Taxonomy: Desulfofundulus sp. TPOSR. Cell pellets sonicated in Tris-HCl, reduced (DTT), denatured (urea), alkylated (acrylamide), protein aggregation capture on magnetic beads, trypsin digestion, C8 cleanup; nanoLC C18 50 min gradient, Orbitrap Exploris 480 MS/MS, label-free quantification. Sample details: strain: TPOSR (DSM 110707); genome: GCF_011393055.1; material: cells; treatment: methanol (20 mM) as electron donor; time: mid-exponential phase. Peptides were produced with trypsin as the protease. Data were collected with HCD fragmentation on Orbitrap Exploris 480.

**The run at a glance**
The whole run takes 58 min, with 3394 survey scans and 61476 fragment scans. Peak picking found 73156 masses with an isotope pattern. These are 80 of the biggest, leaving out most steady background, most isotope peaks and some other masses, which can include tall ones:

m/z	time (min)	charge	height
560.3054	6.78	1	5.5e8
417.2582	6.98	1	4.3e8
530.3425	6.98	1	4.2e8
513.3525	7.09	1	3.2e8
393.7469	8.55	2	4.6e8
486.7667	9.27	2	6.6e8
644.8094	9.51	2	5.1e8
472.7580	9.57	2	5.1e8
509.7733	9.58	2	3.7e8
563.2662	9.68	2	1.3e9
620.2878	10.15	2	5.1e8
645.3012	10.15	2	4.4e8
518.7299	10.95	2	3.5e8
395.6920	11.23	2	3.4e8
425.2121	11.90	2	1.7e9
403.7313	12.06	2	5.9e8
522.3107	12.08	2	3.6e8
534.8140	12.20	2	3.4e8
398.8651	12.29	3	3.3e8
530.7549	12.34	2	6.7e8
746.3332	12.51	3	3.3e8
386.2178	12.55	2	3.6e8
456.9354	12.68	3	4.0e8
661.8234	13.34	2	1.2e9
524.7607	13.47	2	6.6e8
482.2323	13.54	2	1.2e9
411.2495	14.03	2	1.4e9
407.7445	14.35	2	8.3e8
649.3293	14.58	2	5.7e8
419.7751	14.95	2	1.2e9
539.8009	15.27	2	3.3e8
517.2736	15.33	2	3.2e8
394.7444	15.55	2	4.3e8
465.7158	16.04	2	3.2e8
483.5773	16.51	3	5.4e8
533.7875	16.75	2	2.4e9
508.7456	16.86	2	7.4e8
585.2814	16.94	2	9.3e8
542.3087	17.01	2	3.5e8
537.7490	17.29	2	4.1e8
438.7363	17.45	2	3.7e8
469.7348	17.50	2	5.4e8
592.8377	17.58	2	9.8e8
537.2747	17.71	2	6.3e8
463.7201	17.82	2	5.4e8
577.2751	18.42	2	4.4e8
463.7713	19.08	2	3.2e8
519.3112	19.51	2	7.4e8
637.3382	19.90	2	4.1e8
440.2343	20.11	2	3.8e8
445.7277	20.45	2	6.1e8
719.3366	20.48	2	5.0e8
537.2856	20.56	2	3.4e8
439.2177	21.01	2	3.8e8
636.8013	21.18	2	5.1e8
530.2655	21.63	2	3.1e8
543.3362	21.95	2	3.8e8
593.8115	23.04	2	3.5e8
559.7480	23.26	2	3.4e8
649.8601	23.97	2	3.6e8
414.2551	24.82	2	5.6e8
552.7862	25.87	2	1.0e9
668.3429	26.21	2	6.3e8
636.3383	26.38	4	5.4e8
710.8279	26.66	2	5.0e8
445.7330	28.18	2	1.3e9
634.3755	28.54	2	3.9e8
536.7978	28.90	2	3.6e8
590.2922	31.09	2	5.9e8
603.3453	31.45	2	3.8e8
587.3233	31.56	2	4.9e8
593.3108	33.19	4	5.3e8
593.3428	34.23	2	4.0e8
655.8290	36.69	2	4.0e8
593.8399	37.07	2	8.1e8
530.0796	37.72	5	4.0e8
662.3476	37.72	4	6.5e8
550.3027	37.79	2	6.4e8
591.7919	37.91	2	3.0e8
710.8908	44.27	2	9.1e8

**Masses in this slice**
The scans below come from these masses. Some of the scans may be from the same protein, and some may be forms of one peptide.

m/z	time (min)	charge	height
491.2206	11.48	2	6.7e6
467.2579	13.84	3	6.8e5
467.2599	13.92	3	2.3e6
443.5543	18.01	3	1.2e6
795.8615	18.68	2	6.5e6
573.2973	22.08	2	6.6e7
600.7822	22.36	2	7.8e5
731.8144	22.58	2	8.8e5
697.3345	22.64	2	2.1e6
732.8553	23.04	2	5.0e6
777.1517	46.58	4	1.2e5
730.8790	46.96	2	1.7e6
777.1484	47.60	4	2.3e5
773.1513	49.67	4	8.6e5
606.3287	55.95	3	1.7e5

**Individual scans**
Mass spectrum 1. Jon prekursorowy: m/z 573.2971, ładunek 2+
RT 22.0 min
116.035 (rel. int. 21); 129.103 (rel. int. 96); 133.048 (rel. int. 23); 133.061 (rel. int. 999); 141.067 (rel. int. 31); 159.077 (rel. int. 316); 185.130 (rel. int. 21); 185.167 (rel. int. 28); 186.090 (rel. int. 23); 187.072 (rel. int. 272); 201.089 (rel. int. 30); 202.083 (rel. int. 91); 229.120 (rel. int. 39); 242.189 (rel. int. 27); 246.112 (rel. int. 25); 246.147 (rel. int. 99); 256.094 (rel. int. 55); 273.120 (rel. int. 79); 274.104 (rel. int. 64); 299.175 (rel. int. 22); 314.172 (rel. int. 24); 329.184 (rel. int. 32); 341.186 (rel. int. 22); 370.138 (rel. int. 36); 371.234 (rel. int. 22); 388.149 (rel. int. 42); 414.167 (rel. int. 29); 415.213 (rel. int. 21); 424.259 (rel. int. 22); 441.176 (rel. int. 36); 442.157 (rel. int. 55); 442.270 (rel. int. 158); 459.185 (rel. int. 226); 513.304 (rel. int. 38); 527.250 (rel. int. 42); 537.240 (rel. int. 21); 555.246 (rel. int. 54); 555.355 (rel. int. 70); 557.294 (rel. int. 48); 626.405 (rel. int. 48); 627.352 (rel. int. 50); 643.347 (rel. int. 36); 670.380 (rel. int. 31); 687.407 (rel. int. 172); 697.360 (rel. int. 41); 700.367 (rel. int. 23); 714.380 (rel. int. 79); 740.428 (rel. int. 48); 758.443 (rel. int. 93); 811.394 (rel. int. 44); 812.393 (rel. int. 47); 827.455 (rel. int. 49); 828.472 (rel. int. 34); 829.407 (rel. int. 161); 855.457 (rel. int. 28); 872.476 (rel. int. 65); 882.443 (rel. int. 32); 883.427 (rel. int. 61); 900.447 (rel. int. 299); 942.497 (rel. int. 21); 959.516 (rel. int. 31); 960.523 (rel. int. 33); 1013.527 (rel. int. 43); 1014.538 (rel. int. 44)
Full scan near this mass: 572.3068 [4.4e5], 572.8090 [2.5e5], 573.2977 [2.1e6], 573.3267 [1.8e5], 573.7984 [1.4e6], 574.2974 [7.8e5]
Assignments:
* 133.061 = y1
* 246.147 = y2
* 687.407 = y6
* 758.443 = y7
* 959.516 = y9
* 187.072 = b2
* 274.104 = b3
* 388.149 = b4
* 459.185 = b5
* 700.367 = b7
* 829.407 = b8
* 415.213 = b8(2+)
* 900.447 = b9
* 1013.527 = b10
* 116.035 = y1-NH3
* 229.120 = y2-NH3
* 299.175 = y3-H2O
* 557.294 = y5-NH3
* 670.380 = y6-NH3
* 740.428 = y7-H2O
* 855.457 = y8-NH3
* 942.497 = y9-NH3
* 256.094 = b3-H2O
* 370.138 = b4-H2O
* 441.176 = b5-H2O
* 442.157 = b5-NH3
* 555.246 = b6-NH3
* 811.394 = b8-H2O
* 882.443 = b9-H2O
* 883.427 = b9-NH3
* 159.077 = a2
* 246.112 = a3
* 185.130 = internal AL
* 186.090 = internal NA
* 201.089 = internal EA
* 202.083 = internal SN
* 242.189 = internal LK
* 273.120 = internal ASN
* 314.172 = internal EAI
* 329.184 = internal KEA
* 371.234 = internal LKE
* 442.270 = internal ALKE
* 960.523 = y9 M+1
* 1014.538 = b10 M+1
Possible sequences: {"DASNALKEAIN": "99%"}

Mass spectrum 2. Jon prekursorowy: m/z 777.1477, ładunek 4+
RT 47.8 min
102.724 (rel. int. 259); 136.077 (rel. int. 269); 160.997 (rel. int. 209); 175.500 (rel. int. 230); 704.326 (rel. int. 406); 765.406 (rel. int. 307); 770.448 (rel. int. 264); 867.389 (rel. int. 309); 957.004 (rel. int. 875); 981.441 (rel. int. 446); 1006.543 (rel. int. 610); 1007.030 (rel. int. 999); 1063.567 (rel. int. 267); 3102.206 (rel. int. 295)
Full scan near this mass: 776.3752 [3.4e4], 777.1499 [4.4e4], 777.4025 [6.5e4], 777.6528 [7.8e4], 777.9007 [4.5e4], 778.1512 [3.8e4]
Assignments:
* 704.326 = y6
* 867.389 = y7
* 981.441 = y8
* 957.004 = b16(2+)
* 1006.543 = b17(2+)
* 136.077 = imm Y
Possible sequences: {"M(ox)TPEREKEILERLAEAVLNYDEDAVR": "60%"}

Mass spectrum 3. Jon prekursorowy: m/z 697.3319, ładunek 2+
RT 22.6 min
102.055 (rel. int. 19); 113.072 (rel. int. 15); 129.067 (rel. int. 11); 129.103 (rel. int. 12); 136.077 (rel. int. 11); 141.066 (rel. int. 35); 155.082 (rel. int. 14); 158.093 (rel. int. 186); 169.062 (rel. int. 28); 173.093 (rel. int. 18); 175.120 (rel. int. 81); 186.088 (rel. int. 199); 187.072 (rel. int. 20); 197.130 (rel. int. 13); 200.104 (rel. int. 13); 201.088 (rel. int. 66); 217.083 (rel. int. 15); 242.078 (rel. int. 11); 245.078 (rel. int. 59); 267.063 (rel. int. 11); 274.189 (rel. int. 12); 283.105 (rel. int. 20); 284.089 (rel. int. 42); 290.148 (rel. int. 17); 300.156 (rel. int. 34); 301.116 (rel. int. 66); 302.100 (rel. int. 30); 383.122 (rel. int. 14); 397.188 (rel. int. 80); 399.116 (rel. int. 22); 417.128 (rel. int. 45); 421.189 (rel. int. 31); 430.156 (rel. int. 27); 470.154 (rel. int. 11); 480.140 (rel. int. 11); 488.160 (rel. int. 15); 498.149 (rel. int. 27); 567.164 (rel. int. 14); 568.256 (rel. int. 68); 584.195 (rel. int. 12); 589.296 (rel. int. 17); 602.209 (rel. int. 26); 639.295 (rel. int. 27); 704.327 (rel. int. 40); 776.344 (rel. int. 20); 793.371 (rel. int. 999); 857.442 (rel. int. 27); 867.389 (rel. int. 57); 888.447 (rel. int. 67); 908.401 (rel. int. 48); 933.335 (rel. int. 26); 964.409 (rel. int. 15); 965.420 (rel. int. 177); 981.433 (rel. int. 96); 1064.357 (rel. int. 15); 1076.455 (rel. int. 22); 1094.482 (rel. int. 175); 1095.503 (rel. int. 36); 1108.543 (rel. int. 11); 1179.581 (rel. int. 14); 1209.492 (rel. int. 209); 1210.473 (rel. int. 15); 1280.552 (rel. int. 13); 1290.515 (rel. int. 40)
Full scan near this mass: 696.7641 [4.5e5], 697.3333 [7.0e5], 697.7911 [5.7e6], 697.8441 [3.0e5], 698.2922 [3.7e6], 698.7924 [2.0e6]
Assignments:
* 175.120 = y1
* 274.189 = y2
* 589.296 = y5
* 704.327 = y6
* 867.389 = y7
* 981.433 = y8
* 201.088 = b2
* 300.156 = b3
* 158.093 = y1-NH3
* 964.409 = y8-NH3
* 102.055 = a1
* 173.093 = a2
* 136.077 = imm Y
Possible sequences: {"EAVLNYDEDAVR": "90%"}

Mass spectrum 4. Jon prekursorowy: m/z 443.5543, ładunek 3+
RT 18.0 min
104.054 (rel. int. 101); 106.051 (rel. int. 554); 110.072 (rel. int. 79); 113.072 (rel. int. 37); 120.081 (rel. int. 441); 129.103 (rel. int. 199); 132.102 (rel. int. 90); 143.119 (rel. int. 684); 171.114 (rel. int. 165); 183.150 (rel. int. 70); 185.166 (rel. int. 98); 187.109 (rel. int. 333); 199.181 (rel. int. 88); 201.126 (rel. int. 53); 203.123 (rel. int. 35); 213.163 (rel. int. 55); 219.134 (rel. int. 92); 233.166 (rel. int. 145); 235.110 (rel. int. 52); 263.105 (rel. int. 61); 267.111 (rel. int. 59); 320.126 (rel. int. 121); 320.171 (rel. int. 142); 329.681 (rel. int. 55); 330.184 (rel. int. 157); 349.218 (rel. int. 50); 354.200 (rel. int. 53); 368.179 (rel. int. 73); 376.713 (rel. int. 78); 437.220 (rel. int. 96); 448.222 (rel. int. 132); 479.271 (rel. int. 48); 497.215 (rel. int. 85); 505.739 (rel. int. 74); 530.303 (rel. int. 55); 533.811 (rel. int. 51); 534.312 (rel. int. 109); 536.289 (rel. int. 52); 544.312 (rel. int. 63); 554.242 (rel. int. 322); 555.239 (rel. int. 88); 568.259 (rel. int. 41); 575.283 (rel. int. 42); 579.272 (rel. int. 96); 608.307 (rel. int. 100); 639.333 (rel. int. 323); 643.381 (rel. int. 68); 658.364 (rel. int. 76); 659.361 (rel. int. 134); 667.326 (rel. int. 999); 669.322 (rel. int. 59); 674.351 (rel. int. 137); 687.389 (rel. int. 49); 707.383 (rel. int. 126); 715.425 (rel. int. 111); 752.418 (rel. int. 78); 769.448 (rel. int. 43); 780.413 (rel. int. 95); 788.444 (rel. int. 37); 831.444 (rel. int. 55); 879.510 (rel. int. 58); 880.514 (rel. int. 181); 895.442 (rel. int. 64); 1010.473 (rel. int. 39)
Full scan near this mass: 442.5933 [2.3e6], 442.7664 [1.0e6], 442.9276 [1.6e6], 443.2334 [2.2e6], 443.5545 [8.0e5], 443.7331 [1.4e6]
Assignments:
* 479.271 = y4
* 608.307 = y5
* 707.383 = y6
* 895.442 = y8
* 448.222 = y8(2+)
* 1010.473 = y9
* 505.739 = y9(2+)
* 579.272 = y10(2+)
* 171.114 = b2
* 129.103 = y1-H2O
* 544.312 = y5-CH4SO
* 643.381 = y6-CH4SO
* 831.444 = y8-CH4SO
* 497.215 = y9-NH3(2+)
* 143.119 = a2
* 437.220 = precursor-H2O(3+)
* 320.126 = internal FDG
* 104.054 = imm M
* 120.081 = imm F
Possible sequences: {"AVFDGMVEGM(ox)KK via the M+1 peak": "80%"}

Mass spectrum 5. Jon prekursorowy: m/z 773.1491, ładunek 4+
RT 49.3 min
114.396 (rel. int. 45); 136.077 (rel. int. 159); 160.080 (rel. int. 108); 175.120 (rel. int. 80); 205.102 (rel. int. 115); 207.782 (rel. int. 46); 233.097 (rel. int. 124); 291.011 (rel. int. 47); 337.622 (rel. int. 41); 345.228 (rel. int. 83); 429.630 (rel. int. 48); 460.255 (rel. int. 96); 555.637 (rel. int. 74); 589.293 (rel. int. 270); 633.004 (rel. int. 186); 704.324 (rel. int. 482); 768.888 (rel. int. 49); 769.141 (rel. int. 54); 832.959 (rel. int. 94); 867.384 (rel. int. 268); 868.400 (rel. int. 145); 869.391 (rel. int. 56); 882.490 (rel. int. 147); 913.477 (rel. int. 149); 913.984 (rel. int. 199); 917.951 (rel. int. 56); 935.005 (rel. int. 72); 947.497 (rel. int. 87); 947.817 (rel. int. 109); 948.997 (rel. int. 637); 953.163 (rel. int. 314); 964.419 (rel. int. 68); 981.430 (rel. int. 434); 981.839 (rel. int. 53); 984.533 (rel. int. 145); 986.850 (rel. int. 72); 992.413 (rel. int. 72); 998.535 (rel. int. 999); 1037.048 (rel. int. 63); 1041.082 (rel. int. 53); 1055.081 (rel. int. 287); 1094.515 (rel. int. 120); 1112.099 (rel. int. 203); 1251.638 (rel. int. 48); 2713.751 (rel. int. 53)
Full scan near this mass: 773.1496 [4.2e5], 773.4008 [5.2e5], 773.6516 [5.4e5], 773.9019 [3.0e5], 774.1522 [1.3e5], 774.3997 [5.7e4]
Relative to scan 3, the neutral mass is about 1695.92 Da heavier. Shared peaks include scan 3's y1, y5, y6, y7 and y8.
Assignments:
* 175.120 = y1
* 345.228 = y3
* 460.255 = y4
* 589.293 = y5
* 704.324 = y6
* 867.384 = y7
* 981.430 = y8
* 1094.515 = y9
* 953.163 = y24(3+)
* 986.850 = y25(3+)
* 233.097 = b2
* 913.477 = b15(2+)
* 948.997 = b16(2+)
* 633.004 = b16(3+)
* 998.535 = b17(2+)
* 1055.081 = b18(2+)
* 1112.099 = b19(2+)
* 964.419 = y8-NH3
* 205.102 = a2
* 768.888 = precursor-NH3(4+)
* 136.077 = imm Y
* 769.141 = precursor-NH3(4+) M+1
* 913.984 = b15(2+) M+1
Possible sequences: {"MTPEREKEILERLAEAVLNYDEDAVR": "90%"}

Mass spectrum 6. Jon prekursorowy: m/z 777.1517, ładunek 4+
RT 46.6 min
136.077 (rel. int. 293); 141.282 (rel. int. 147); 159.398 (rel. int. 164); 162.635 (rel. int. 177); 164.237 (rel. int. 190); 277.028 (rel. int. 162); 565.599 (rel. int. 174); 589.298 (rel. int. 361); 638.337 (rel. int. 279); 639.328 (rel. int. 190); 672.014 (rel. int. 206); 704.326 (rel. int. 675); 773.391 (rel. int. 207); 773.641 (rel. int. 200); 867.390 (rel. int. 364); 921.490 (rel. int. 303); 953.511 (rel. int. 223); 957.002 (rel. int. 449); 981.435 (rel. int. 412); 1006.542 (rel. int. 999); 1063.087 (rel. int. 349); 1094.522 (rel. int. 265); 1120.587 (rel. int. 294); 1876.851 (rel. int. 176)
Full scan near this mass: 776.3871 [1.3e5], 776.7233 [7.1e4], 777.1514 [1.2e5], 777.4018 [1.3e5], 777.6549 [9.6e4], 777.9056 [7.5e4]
Against scan 5, the neutral mass is about 16.01 Da heavier. Shared peaks include that scan's y5, y6, y7, y8 and y9. Shifted by that mass, divided by the ion's charge: scan 5's b15(2+) to 921.490, b16(2+) to 957.002, b16(3+) to 638.337, b17(2+) to 1006.542, b18(2+) to 1063.087.
Assignments:
* 589.298 = y5
* 704.326 = y6
* 867.390 = y7
* 981.435 = y8
* 1094.522 = y9
* 921.490 = b15(2+)
* 957.002 = b16(2+)
* 638.337 = b16(3+)
* 1006.542 = b17(2+)
* 1063.087 = b18(2+)
* 136.077 = imm Y
Possible sequences: {"M(ox)TPEREKEILERLAEAVLNYDEDAVR": "90%"}

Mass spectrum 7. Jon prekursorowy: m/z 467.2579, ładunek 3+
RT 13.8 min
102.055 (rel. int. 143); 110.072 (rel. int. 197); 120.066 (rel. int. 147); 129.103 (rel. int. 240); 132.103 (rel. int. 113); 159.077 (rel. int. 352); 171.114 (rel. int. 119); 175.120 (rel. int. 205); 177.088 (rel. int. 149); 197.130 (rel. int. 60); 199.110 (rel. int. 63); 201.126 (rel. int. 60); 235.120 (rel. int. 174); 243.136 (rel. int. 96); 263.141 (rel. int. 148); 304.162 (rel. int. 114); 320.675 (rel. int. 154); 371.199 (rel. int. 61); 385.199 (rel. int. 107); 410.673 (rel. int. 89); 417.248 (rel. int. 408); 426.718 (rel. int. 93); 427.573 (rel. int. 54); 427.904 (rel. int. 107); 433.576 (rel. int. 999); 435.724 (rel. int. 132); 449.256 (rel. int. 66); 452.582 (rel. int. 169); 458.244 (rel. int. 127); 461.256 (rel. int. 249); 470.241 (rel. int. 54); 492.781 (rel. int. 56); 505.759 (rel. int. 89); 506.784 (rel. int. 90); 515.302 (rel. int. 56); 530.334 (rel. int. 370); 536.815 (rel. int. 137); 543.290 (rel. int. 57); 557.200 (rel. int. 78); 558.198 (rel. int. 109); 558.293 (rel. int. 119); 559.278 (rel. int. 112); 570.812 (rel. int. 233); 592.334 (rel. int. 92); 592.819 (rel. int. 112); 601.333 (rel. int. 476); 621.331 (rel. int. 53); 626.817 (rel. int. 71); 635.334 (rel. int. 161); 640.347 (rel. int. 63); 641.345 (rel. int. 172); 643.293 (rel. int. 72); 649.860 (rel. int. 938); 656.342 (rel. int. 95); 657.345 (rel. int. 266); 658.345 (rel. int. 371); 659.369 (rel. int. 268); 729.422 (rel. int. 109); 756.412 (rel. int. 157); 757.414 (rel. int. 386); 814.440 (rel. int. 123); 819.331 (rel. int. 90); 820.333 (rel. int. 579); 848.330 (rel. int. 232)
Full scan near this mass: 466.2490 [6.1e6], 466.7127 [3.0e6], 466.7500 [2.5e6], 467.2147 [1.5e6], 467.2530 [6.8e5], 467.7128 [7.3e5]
Assignments:
* 175.120 = y1
* 304.162 = y2
* 417.248 = y3
* 530.334 = y4
* 659.369 = y5
* 536.815 = y8(2+)
* 601.333 = y9(2+)
* 649.860 = y10(2+)
* 433.576 = y10(3+)
* 199.110 = b2
* 371.199 = b6(2+)
* 435.724 = b7(2+)
* 592.334 = y9-H2O(2+)
* 592.819 = y9-NH3(2+)
* 641.345 = y10-NH3(2+)
* 426.718 = b7-H2O(2+)
* 171.114 = a2
* 461.256 = precursor-H2O(3+)
* 543.290 = internal EREK
* 640.347 = internal PEREK
* 102.055 = imm E
Possible sequences: {"TPEREKEILER": "99%"}

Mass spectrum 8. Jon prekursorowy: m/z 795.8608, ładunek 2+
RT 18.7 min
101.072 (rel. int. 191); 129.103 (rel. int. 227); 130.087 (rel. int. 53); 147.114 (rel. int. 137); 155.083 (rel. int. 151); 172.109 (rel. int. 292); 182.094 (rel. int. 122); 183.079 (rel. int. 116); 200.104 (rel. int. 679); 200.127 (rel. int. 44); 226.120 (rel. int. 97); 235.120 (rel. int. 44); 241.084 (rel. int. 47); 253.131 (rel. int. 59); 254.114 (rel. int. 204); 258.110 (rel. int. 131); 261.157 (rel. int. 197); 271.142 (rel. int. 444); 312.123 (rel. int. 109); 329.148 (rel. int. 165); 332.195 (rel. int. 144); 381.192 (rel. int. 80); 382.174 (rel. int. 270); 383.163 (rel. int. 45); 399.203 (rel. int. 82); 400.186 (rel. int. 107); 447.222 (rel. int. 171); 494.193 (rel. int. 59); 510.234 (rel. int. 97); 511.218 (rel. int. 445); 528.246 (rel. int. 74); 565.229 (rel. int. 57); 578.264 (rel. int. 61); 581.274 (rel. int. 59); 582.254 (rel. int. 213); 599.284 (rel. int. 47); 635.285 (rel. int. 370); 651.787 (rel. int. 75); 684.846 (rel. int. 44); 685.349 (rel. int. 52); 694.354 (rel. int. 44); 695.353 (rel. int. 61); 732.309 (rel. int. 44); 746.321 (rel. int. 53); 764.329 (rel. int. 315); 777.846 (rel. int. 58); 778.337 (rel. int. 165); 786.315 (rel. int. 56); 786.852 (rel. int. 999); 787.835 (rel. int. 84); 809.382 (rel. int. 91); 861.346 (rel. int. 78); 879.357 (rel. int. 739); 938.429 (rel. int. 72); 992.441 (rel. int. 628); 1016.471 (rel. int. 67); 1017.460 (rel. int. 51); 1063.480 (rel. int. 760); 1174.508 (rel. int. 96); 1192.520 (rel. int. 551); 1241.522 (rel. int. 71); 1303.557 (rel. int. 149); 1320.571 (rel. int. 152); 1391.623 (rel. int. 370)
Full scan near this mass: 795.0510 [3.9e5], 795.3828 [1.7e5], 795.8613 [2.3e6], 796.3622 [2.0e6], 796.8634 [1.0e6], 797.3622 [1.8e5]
Assignments:
* 147.114 = y1
* 261.157 = y2
* 332.195 = y3
* 447.222 = y4
* 578.264 = y5
* 635.285 = y6
* 764.329 = y7
* 879.357 = y8
* 992.441 = y9
* 1063.480 = y10
* 1192.520 = y11
* 1320.571 = y12
* 1391.623 = y13
* 200.104 = b2
* 271.142 = b3
* 399.203 = b4
* 528.246 = b5
* 599.284 = b6
* 129.103 = y1-H2O
* 130.087 = y1-NH3
* 746.321 = y7-H2O
* 861.346 = y8-H2O
* 1174.508 = y11-H2O
* 1303.557 = y12-NH3
* 651.787 = y12-H2O(2+)
* 182.094 = b2-H2O
* 183.079 = b2-NH3
* 253.131 = b3-H2O
* 254.114 = b3-NH3
* 381.192 = b4-H2O
* 382.174 = b4-NH3
* 510.234 = b5-H2O
* 511.218 = b5-NH3
* 581.274 = b6-H2O
* 582.254 = b6-NH3
* 694.354 = b7-H2O
* 809.382 = b8-H2O
* 938.429 = b9-H2O
* 1241.522 = b12-H2O
* 101.072 = a1
* 172.109 = a2
* 786.852 = precursor-H2O(2+)
* 258.110 = internal QE
* 329.148 = internal AQE
* 400.186 = internal AAQE
Possible sequences: {"QAAQEALDEGMDANK": "99%"}

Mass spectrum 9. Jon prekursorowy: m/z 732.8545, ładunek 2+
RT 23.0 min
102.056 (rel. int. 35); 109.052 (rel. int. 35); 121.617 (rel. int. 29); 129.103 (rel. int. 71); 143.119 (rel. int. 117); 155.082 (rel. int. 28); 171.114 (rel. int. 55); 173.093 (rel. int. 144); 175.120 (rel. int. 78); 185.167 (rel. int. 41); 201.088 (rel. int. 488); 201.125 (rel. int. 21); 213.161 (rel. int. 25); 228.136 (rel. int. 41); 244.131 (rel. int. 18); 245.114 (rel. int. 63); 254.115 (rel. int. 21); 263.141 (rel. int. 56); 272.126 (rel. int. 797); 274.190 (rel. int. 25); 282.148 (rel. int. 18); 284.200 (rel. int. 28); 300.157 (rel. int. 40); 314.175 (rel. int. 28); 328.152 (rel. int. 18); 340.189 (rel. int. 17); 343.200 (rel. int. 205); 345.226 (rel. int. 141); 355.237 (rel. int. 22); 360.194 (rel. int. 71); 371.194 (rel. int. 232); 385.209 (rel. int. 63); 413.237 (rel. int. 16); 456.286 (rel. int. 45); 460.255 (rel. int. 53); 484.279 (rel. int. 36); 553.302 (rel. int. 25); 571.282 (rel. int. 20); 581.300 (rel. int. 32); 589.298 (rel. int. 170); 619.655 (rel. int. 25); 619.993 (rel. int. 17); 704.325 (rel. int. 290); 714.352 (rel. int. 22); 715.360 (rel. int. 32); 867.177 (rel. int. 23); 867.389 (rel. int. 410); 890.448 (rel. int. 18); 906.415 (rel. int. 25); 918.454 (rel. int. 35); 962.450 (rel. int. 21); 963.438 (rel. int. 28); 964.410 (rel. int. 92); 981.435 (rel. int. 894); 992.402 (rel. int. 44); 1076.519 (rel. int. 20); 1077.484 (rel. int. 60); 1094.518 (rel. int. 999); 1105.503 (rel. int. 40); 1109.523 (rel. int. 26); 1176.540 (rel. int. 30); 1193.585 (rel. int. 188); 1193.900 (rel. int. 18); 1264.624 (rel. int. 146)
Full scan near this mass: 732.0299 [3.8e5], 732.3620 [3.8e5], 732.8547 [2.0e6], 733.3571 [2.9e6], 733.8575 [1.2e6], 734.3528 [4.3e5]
Against scan 3, the neutral mass is about 71.05 Da heavier. Recurring here: scan 3's y1, y2, y5, y6, y7 and y8. Shifted by that mass: scan 3's b2 to 272.126 (b3 here), b3 to 371.194 (b4 here).
Assignments:
* 175.120 = y1
* 274.190 = y2
* 345.226 = y3
* 460.255 = y4
* 589.298 = y5
* 704.325 = y6
* 867.389 = y7
* 981.435 = y8
* 1094.518 = y9
* 1193.585 = y10
* 1264.624 = y11
* 201.088 = b2
* 272.126 = b3
* 371.194 = b4
* 484.279 = b5
* 571.282 = y5-H2O
* 964.410 = y8-NH3
* 1077.484 = y9-NH3
* 254.115 = b3-H2O
* 581.300 = b6-NH3
* 173.093 = a2
* 244.131 = a3
* 343.200 = a4
* 456.286 = a5
* 143.119 = internal AV-CO
* 171.114 = internal AV
* 185.167 = internal VL-CO
* 213.161 = internal VL
* 228.136 = internal LN
* 282.148 = internal EAV-H2O
* 284.200 = internal AVL
* 300.157 = internal EAV
* 102.056 = imm E
Possible sequences: {"AEAVLNYDEDAVR": "99%"}

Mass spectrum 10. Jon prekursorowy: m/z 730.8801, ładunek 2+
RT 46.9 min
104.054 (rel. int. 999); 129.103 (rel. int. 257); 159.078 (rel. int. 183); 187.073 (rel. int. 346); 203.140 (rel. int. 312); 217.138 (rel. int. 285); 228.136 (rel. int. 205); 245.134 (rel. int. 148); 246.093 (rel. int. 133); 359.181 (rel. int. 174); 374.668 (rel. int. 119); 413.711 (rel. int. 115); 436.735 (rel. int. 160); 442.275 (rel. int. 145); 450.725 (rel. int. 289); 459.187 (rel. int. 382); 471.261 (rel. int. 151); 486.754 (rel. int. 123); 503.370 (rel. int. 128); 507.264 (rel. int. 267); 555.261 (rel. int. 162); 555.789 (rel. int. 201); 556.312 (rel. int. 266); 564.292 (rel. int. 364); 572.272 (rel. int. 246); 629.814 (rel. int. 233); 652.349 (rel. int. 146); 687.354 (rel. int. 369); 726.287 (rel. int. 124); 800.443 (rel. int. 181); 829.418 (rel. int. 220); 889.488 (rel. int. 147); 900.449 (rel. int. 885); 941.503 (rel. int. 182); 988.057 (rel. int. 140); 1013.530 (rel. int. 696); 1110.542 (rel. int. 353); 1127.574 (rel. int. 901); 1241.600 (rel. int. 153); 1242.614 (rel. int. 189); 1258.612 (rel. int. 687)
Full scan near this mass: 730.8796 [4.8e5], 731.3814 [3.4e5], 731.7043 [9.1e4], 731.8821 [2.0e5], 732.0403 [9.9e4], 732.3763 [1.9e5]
Against scan 1, the neutral mass is about 315.17 Da heavier. Shared peaks include that scan's b2, b5, b8, b9 and b10.
Assignments:
* 203.140 = y2
* 889.488 = y8
* 187.073 = b2
* 459.187 = b5
* 572.272 = b6
* 829.418 = b8
* 900.449 = b9
* 450.725 = b9(2+)
* 1013.530 = b10
* 507.264 = b10(2+)
* 1127.574 = b11
* 564.292 = b11(2+)
* 1258.612 = b12
* 629.814 = b12(2+)
* 436.735 = y8-NH3(2+)
* 1110.542 = b11-NH3
* 1241.600 = b12-NH3
* 159.078 = a2
* 217.138 = internal MI-CO
* 228.136 = internal IN
* 245.134 = internal MI
* 246.093 = internal NM
* 104.054 = imm M
* 1242.614 = b12-NH3 M+1
Possible sequences: {"DASNALKEAINMIA": "99%"}

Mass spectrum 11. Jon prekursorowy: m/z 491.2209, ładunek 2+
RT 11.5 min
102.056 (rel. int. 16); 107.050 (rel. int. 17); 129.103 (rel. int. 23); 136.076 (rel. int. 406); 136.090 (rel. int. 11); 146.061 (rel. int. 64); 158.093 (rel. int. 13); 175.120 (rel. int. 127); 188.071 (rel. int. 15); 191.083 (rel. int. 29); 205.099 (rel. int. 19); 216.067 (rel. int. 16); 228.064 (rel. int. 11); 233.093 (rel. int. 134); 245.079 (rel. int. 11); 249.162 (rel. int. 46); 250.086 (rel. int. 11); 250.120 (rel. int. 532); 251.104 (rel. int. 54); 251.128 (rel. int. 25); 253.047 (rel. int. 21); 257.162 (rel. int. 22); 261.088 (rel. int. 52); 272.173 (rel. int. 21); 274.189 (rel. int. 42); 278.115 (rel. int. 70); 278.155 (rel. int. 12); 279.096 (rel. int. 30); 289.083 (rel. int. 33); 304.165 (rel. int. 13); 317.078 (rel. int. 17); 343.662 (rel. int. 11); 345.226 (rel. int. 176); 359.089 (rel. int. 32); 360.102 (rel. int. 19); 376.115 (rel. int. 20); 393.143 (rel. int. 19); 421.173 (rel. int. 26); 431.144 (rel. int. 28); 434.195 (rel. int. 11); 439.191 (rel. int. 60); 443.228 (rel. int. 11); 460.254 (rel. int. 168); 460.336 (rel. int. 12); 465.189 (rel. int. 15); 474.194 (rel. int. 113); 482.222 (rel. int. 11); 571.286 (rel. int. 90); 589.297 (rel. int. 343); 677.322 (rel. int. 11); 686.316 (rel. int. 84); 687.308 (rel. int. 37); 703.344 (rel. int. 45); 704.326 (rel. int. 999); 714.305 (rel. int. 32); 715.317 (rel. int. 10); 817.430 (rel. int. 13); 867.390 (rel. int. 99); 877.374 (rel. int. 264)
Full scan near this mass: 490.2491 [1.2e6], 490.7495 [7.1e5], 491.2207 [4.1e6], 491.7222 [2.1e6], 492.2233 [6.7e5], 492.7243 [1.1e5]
Relative to scan 3, the neutral mass is about 412.22 Da lighter. Shared peaks include that scan's y1, y2, y5, y6 and y7.
Assignments:
* 175.120 = y1
* 274.189 = y2
* 345.226 = y3
* 460.254 = y4
* 589.297 = y5
* 704.326 = y6
* 867.390 = y7
* 434.195 = y7(2+)
* 278.115 = b2
* 393.143 = b3
* 158.093 = y1-NH3
* 257.162 = y2-NH3
* 443.228 = y4-NH3
* 571.286 = y5-H2O
* 686.316 = y6-H2O
* 343.662 = y6-H2O(2+)
* 261.088 = b2-NH3
* 376.115 = b3-NH3
* 250.120 = a2
* 245.079 = internal DE
* 431.144 = internal DEDA
* 102.056 = imm E
* 136.076 = imm Y
Possible sequences: {"NYDEDAVR": "99%"}

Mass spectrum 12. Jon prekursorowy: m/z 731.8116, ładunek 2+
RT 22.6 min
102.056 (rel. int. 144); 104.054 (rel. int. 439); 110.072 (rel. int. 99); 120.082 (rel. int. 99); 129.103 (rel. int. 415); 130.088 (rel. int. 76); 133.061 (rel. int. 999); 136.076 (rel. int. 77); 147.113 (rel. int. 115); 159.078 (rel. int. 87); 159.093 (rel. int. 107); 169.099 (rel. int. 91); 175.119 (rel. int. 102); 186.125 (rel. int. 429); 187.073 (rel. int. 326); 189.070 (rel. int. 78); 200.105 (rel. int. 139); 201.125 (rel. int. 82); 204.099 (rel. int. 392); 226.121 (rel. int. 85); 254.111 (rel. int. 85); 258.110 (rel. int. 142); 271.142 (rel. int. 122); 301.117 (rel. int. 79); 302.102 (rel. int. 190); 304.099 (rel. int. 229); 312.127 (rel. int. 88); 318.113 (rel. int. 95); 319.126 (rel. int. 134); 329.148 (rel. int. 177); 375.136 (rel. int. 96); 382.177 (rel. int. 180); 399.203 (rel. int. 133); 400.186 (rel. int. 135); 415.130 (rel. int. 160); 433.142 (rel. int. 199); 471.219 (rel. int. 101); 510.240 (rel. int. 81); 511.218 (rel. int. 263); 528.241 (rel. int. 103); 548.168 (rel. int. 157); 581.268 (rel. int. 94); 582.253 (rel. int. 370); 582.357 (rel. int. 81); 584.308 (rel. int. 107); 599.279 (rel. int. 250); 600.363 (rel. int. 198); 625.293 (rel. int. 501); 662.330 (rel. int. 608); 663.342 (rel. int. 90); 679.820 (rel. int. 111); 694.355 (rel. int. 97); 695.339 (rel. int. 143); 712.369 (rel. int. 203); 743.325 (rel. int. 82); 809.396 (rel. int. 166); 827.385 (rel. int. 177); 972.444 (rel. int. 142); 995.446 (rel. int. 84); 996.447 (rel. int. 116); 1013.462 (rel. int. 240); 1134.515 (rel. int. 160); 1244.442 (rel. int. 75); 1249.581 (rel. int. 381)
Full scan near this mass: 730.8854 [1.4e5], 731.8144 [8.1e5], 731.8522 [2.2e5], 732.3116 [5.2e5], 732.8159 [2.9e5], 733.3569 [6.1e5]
Compared with scan 8, this peptide measures about 128.10 Da lighter. Recurring here: scan 8's b2, b3, b4, b5 and b6. Shifted by that mass: that scan's y2 to 133.061 (y1 here), y3 to 204.099 (y2 here), y4 to 319.126 (y3 here).
Assignments:
* 133.061 = y1
* 204.099 = y2
* 319.126 = y3
* 200.105 = b2
* 271.142 = b3
* 399.203 = b4
* 528.241 = b5
* 599.279 = b6
* 712.369 = b7
* 827.385 = b8
* 1013.462 = b10
* 187.073 = y2-NH3
* 301.117 = y3-H2O
* 302.102 = y3-NH3
* 433.142 = y4-NH3
* 254.111 = b3-NH3
* 382.177 = b4-NH3
* 510.240 = b5-H2O
* 511.218 = b5-NH3
* 581.268 = b6-H2O
* 582.253 = b6-NH3
* 694.355 = b7-H2O
* 695.339 = b7-NH3
* 809.396 = b8-H2O
* 995.446 = b10-H2O
* 996.447 = b10-NH3
* 189.070 = internal GM
* 258.110 = internal QE
* 304.099 = internal GMD
* 318.113 = internal EGM
* 329.148 = internal AQE
* 375.136 = internal GMDA
* 400.186 = internal AAQE
* 102.056 = imm E
* 104.054 = imm M
Possible sequences: {"QAAQEALDEGMDAN": "99%"}

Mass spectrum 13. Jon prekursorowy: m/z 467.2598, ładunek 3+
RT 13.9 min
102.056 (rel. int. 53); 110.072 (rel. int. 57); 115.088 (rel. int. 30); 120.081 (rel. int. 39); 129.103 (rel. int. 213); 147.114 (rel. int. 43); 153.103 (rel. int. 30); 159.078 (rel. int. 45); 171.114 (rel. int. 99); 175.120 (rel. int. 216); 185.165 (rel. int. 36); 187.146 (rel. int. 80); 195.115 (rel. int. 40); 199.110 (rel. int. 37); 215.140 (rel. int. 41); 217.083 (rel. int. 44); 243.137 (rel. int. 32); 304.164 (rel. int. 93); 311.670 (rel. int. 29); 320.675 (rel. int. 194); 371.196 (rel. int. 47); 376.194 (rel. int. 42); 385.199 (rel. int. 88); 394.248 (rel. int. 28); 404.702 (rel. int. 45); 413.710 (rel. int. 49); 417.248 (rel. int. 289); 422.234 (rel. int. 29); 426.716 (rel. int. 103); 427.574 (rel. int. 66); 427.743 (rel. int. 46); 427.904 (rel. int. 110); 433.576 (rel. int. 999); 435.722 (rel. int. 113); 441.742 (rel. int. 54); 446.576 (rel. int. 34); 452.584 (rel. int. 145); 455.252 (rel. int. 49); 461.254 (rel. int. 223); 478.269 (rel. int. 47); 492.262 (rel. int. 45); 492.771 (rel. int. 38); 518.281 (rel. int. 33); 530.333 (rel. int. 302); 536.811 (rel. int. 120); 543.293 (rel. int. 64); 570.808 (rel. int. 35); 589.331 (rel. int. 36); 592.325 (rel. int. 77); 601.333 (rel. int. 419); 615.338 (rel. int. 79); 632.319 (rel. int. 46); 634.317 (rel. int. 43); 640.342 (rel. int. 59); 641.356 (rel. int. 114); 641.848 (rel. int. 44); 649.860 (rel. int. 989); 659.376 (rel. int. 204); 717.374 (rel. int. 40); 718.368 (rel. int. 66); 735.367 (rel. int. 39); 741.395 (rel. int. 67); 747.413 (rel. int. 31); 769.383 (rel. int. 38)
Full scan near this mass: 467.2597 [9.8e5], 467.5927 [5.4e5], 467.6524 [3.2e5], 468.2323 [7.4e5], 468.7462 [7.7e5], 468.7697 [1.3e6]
Same precursor as scan 7 and at about the same time. Shared peaks include scan 7's y2, y3, y4, y5, y8(2+), y9(2+), y10(2+) and y10(3+).
Assignments:
* 175.120 = y1
* 304.164 = y2
* 417.248 = y3
* 530.333 = y4
* 659.376 = y5
* 536.811 = y8(2+)
* 601.333 = y9(2+)
* 649.860 = y10(2+)
* 433.576 = y10(3+)
* 199.110 = b2
* 741.395 = b6
* 371.196 = b6(2+)
* 435.722 = b7(2+)
* 492.262 = b8(2+)
* 592.325 = y9-H2O(2+)
* 426.716 = b7-H2O(2+)
* 171.114 = a2
* 461.254 = precursor-H2O(3+)
* 215.140 = internal EI-CO
* 243.137 = internal EI
* 543.293 = internal EREK
* 640.342 = internal PEREK
* 769.383 = internal PEREKE
* 102.056 = imm E
Possible sequences: {"TPEREKEILER": "99%"}

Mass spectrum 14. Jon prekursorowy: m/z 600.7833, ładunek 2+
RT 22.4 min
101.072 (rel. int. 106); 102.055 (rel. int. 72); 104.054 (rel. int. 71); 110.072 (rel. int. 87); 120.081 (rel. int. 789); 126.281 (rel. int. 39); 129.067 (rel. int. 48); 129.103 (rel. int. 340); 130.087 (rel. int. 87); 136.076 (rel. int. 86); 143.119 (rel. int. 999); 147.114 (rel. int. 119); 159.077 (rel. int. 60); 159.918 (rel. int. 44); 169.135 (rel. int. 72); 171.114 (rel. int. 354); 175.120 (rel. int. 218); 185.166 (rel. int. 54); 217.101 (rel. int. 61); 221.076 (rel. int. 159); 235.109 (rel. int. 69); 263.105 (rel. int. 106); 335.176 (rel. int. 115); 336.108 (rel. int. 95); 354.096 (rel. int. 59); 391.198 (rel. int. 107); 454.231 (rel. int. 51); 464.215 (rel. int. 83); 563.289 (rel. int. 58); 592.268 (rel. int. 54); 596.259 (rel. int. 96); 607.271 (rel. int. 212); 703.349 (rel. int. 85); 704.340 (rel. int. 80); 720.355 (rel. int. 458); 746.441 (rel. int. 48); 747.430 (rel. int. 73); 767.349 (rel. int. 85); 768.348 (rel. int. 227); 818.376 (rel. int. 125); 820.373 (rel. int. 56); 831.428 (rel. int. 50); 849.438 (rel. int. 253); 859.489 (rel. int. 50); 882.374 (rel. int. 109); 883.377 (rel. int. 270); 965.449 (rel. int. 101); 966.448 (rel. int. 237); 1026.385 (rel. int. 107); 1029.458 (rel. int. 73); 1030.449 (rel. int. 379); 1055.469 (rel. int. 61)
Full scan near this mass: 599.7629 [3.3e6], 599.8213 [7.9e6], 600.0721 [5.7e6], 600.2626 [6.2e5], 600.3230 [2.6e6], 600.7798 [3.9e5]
Assignments:
* 147.114 = y1
* 335.176 = y3
* 464.215 = y4
* 563.289 = y5
* 767.349 = y7
* 882.374 = y8
* 171.114 = b2
* 129.103 = y1-H2O
* 130.087 = y1-NH3
* 703.349 = y7-CH4SO
* 818.376 = y8-CH4SO
* 965.449 = y9-CH4SO
* 143.119 = a2
* 102.055 = imm E
* 104.054 = imm M
* 120.081 = imm F
* 768.348 = y7 M+1
* 883.377 = y8 M+1
* 966.448 = y9-CH4SO M+1
Possible sequences: {"AVFDGM(ox)VEGMK via the M+1 peak": "99%"}

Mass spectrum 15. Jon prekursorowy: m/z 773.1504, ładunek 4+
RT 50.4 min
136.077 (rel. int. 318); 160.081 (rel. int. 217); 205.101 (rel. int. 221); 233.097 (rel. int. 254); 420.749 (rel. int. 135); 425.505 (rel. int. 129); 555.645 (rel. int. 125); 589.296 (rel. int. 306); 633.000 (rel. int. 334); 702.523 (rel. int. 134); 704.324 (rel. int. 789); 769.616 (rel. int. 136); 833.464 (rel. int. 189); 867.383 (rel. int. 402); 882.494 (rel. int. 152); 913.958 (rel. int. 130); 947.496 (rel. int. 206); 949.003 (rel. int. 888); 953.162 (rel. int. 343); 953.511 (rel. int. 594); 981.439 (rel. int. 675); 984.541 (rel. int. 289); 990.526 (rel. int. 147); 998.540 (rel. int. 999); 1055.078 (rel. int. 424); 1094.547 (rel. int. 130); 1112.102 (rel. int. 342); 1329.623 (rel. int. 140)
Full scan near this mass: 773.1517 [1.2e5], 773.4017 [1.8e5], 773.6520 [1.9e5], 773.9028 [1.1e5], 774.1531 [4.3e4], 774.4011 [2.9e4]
Same precursor as scan 5. The peaks in common include that scan's b17(2+), b18(2+), b19(2+), y5, y6, y7, y8 and y24(3+).
Assignments:
* 589.296 = y5
* 704.324 = y6
* 867.383 = y7
* 981.439 = y8
* 953.162 = y24(3+)
* 233.097 = b2
* 949.003 = b16(2+)
* 633.000 = b16(3+)
* 998.540 = b17(2+)
* 1055.078 = b18(2+)
* 1112.102 = b19(2+)
* 205.101 = a2
* 136.077 = imm Y
Possible sequences: {"MTPEREKEILERLAEAVLNYDEDAVR": "90%"}

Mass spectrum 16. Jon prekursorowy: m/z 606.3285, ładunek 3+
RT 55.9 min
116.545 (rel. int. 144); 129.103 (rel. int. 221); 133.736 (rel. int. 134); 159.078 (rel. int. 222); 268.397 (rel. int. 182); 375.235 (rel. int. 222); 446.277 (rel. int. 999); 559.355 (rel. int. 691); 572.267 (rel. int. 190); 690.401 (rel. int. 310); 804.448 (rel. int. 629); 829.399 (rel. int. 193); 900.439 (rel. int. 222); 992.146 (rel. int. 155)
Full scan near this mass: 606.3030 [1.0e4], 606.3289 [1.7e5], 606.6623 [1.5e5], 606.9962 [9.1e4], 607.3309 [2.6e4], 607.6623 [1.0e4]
Compared with scan 10, this peptide measures about 356.22 Da heavier. Recurring here: scan 10's b6, b8 and b9. Shifted by that mass: that scan's y2 to 559.355 (y5 here).
Assignments:
* 375.235 = y3
* 446.277 = y4
* 559.355 = y5
* 690.401 = y6
* 804.448 = y7
* 572.267 = b6
* 829.399 = b8
* 900.439 = b9
* 159.078 = a2
Possible sequences: {"DASNALKEAINMIASLR": "99%"}

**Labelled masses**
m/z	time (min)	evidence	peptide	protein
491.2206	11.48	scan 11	NYDEDAVR	Cobalamin-binding protein (A0A6N7IU40)
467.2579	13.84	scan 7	TPEREKEILER	Cobalamin-binding protein (A0A6N7IU40)
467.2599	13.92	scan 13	TPEREKEILER	Cobalamin-binding protein (A0A6N7IU40)
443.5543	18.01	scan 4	AVFDGMVEGM(ox)KK via the M+1 peak (uncertain)	Cobalamin-binding protein (A0A6N7IU40), if the peptide is right
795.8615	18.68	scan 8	QAAQEALDEGMDANK	a variant or close relative of Cobalamin-binding protein (A0A6N7IU40)
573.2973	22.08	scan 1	DASNALKEAIN	a variant or close relative of Cobalamin-binding protein (A0A6N7IU40)
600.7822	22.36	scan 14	AVFDGM(ox)VEGMK via the M+1 peak	Cobalamin-binding protein (A0A6N7IU40)
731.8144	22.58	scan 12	QAAQEALDEGMDAN	a variant or close relative of Cobalamin-binding protein (A0A6N7IU40)
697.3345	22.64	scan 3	EAVLNYDEDAVR	Cobalamin-binding protein (A0A6N7IU40)
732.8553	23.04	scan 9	AEAVLNYDEDAVR	Cobalamin-binding protein (A0A6N7IU40)
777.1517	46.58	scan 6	M(ox)TPEREKEILERLAEAVLNYDEDAVR	Cobalamin-binding protein (A0A6N7IU40)
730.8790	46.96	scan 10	DASNALKEAINMIA	a variant or close relative of Cobalamin-binding protein (A0A6N7IU40)
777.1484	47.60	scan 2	M(ox)TPEREKEILERLAEAVLNYDEDAVR (uncertain)	Cobalamin-binding protein (A0A6N7IU40), if the peptide is right
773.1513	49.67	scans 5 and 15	MTPEREKEILERLAEAVLNYDEDAVR	Cobalamin-binding protein (A0A6N7IU40)
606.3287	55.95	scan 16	DASNALKEAINMIASLR	a variant or close relative of Cobalamin-binding protein (A0A6N7IU40)

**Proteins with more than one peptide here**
- Scans 1, 3, 5, 6, 7, 8, 9, 10, 11, 12, 13, 14, 15 and 16: 11 peptides of Cobalamin-binding protein (GFC01_15175, A0A6N7IU40, Desulfofundulus thermobenzoicus) or of its close relatives. Scans 2 and 4 may belong here too.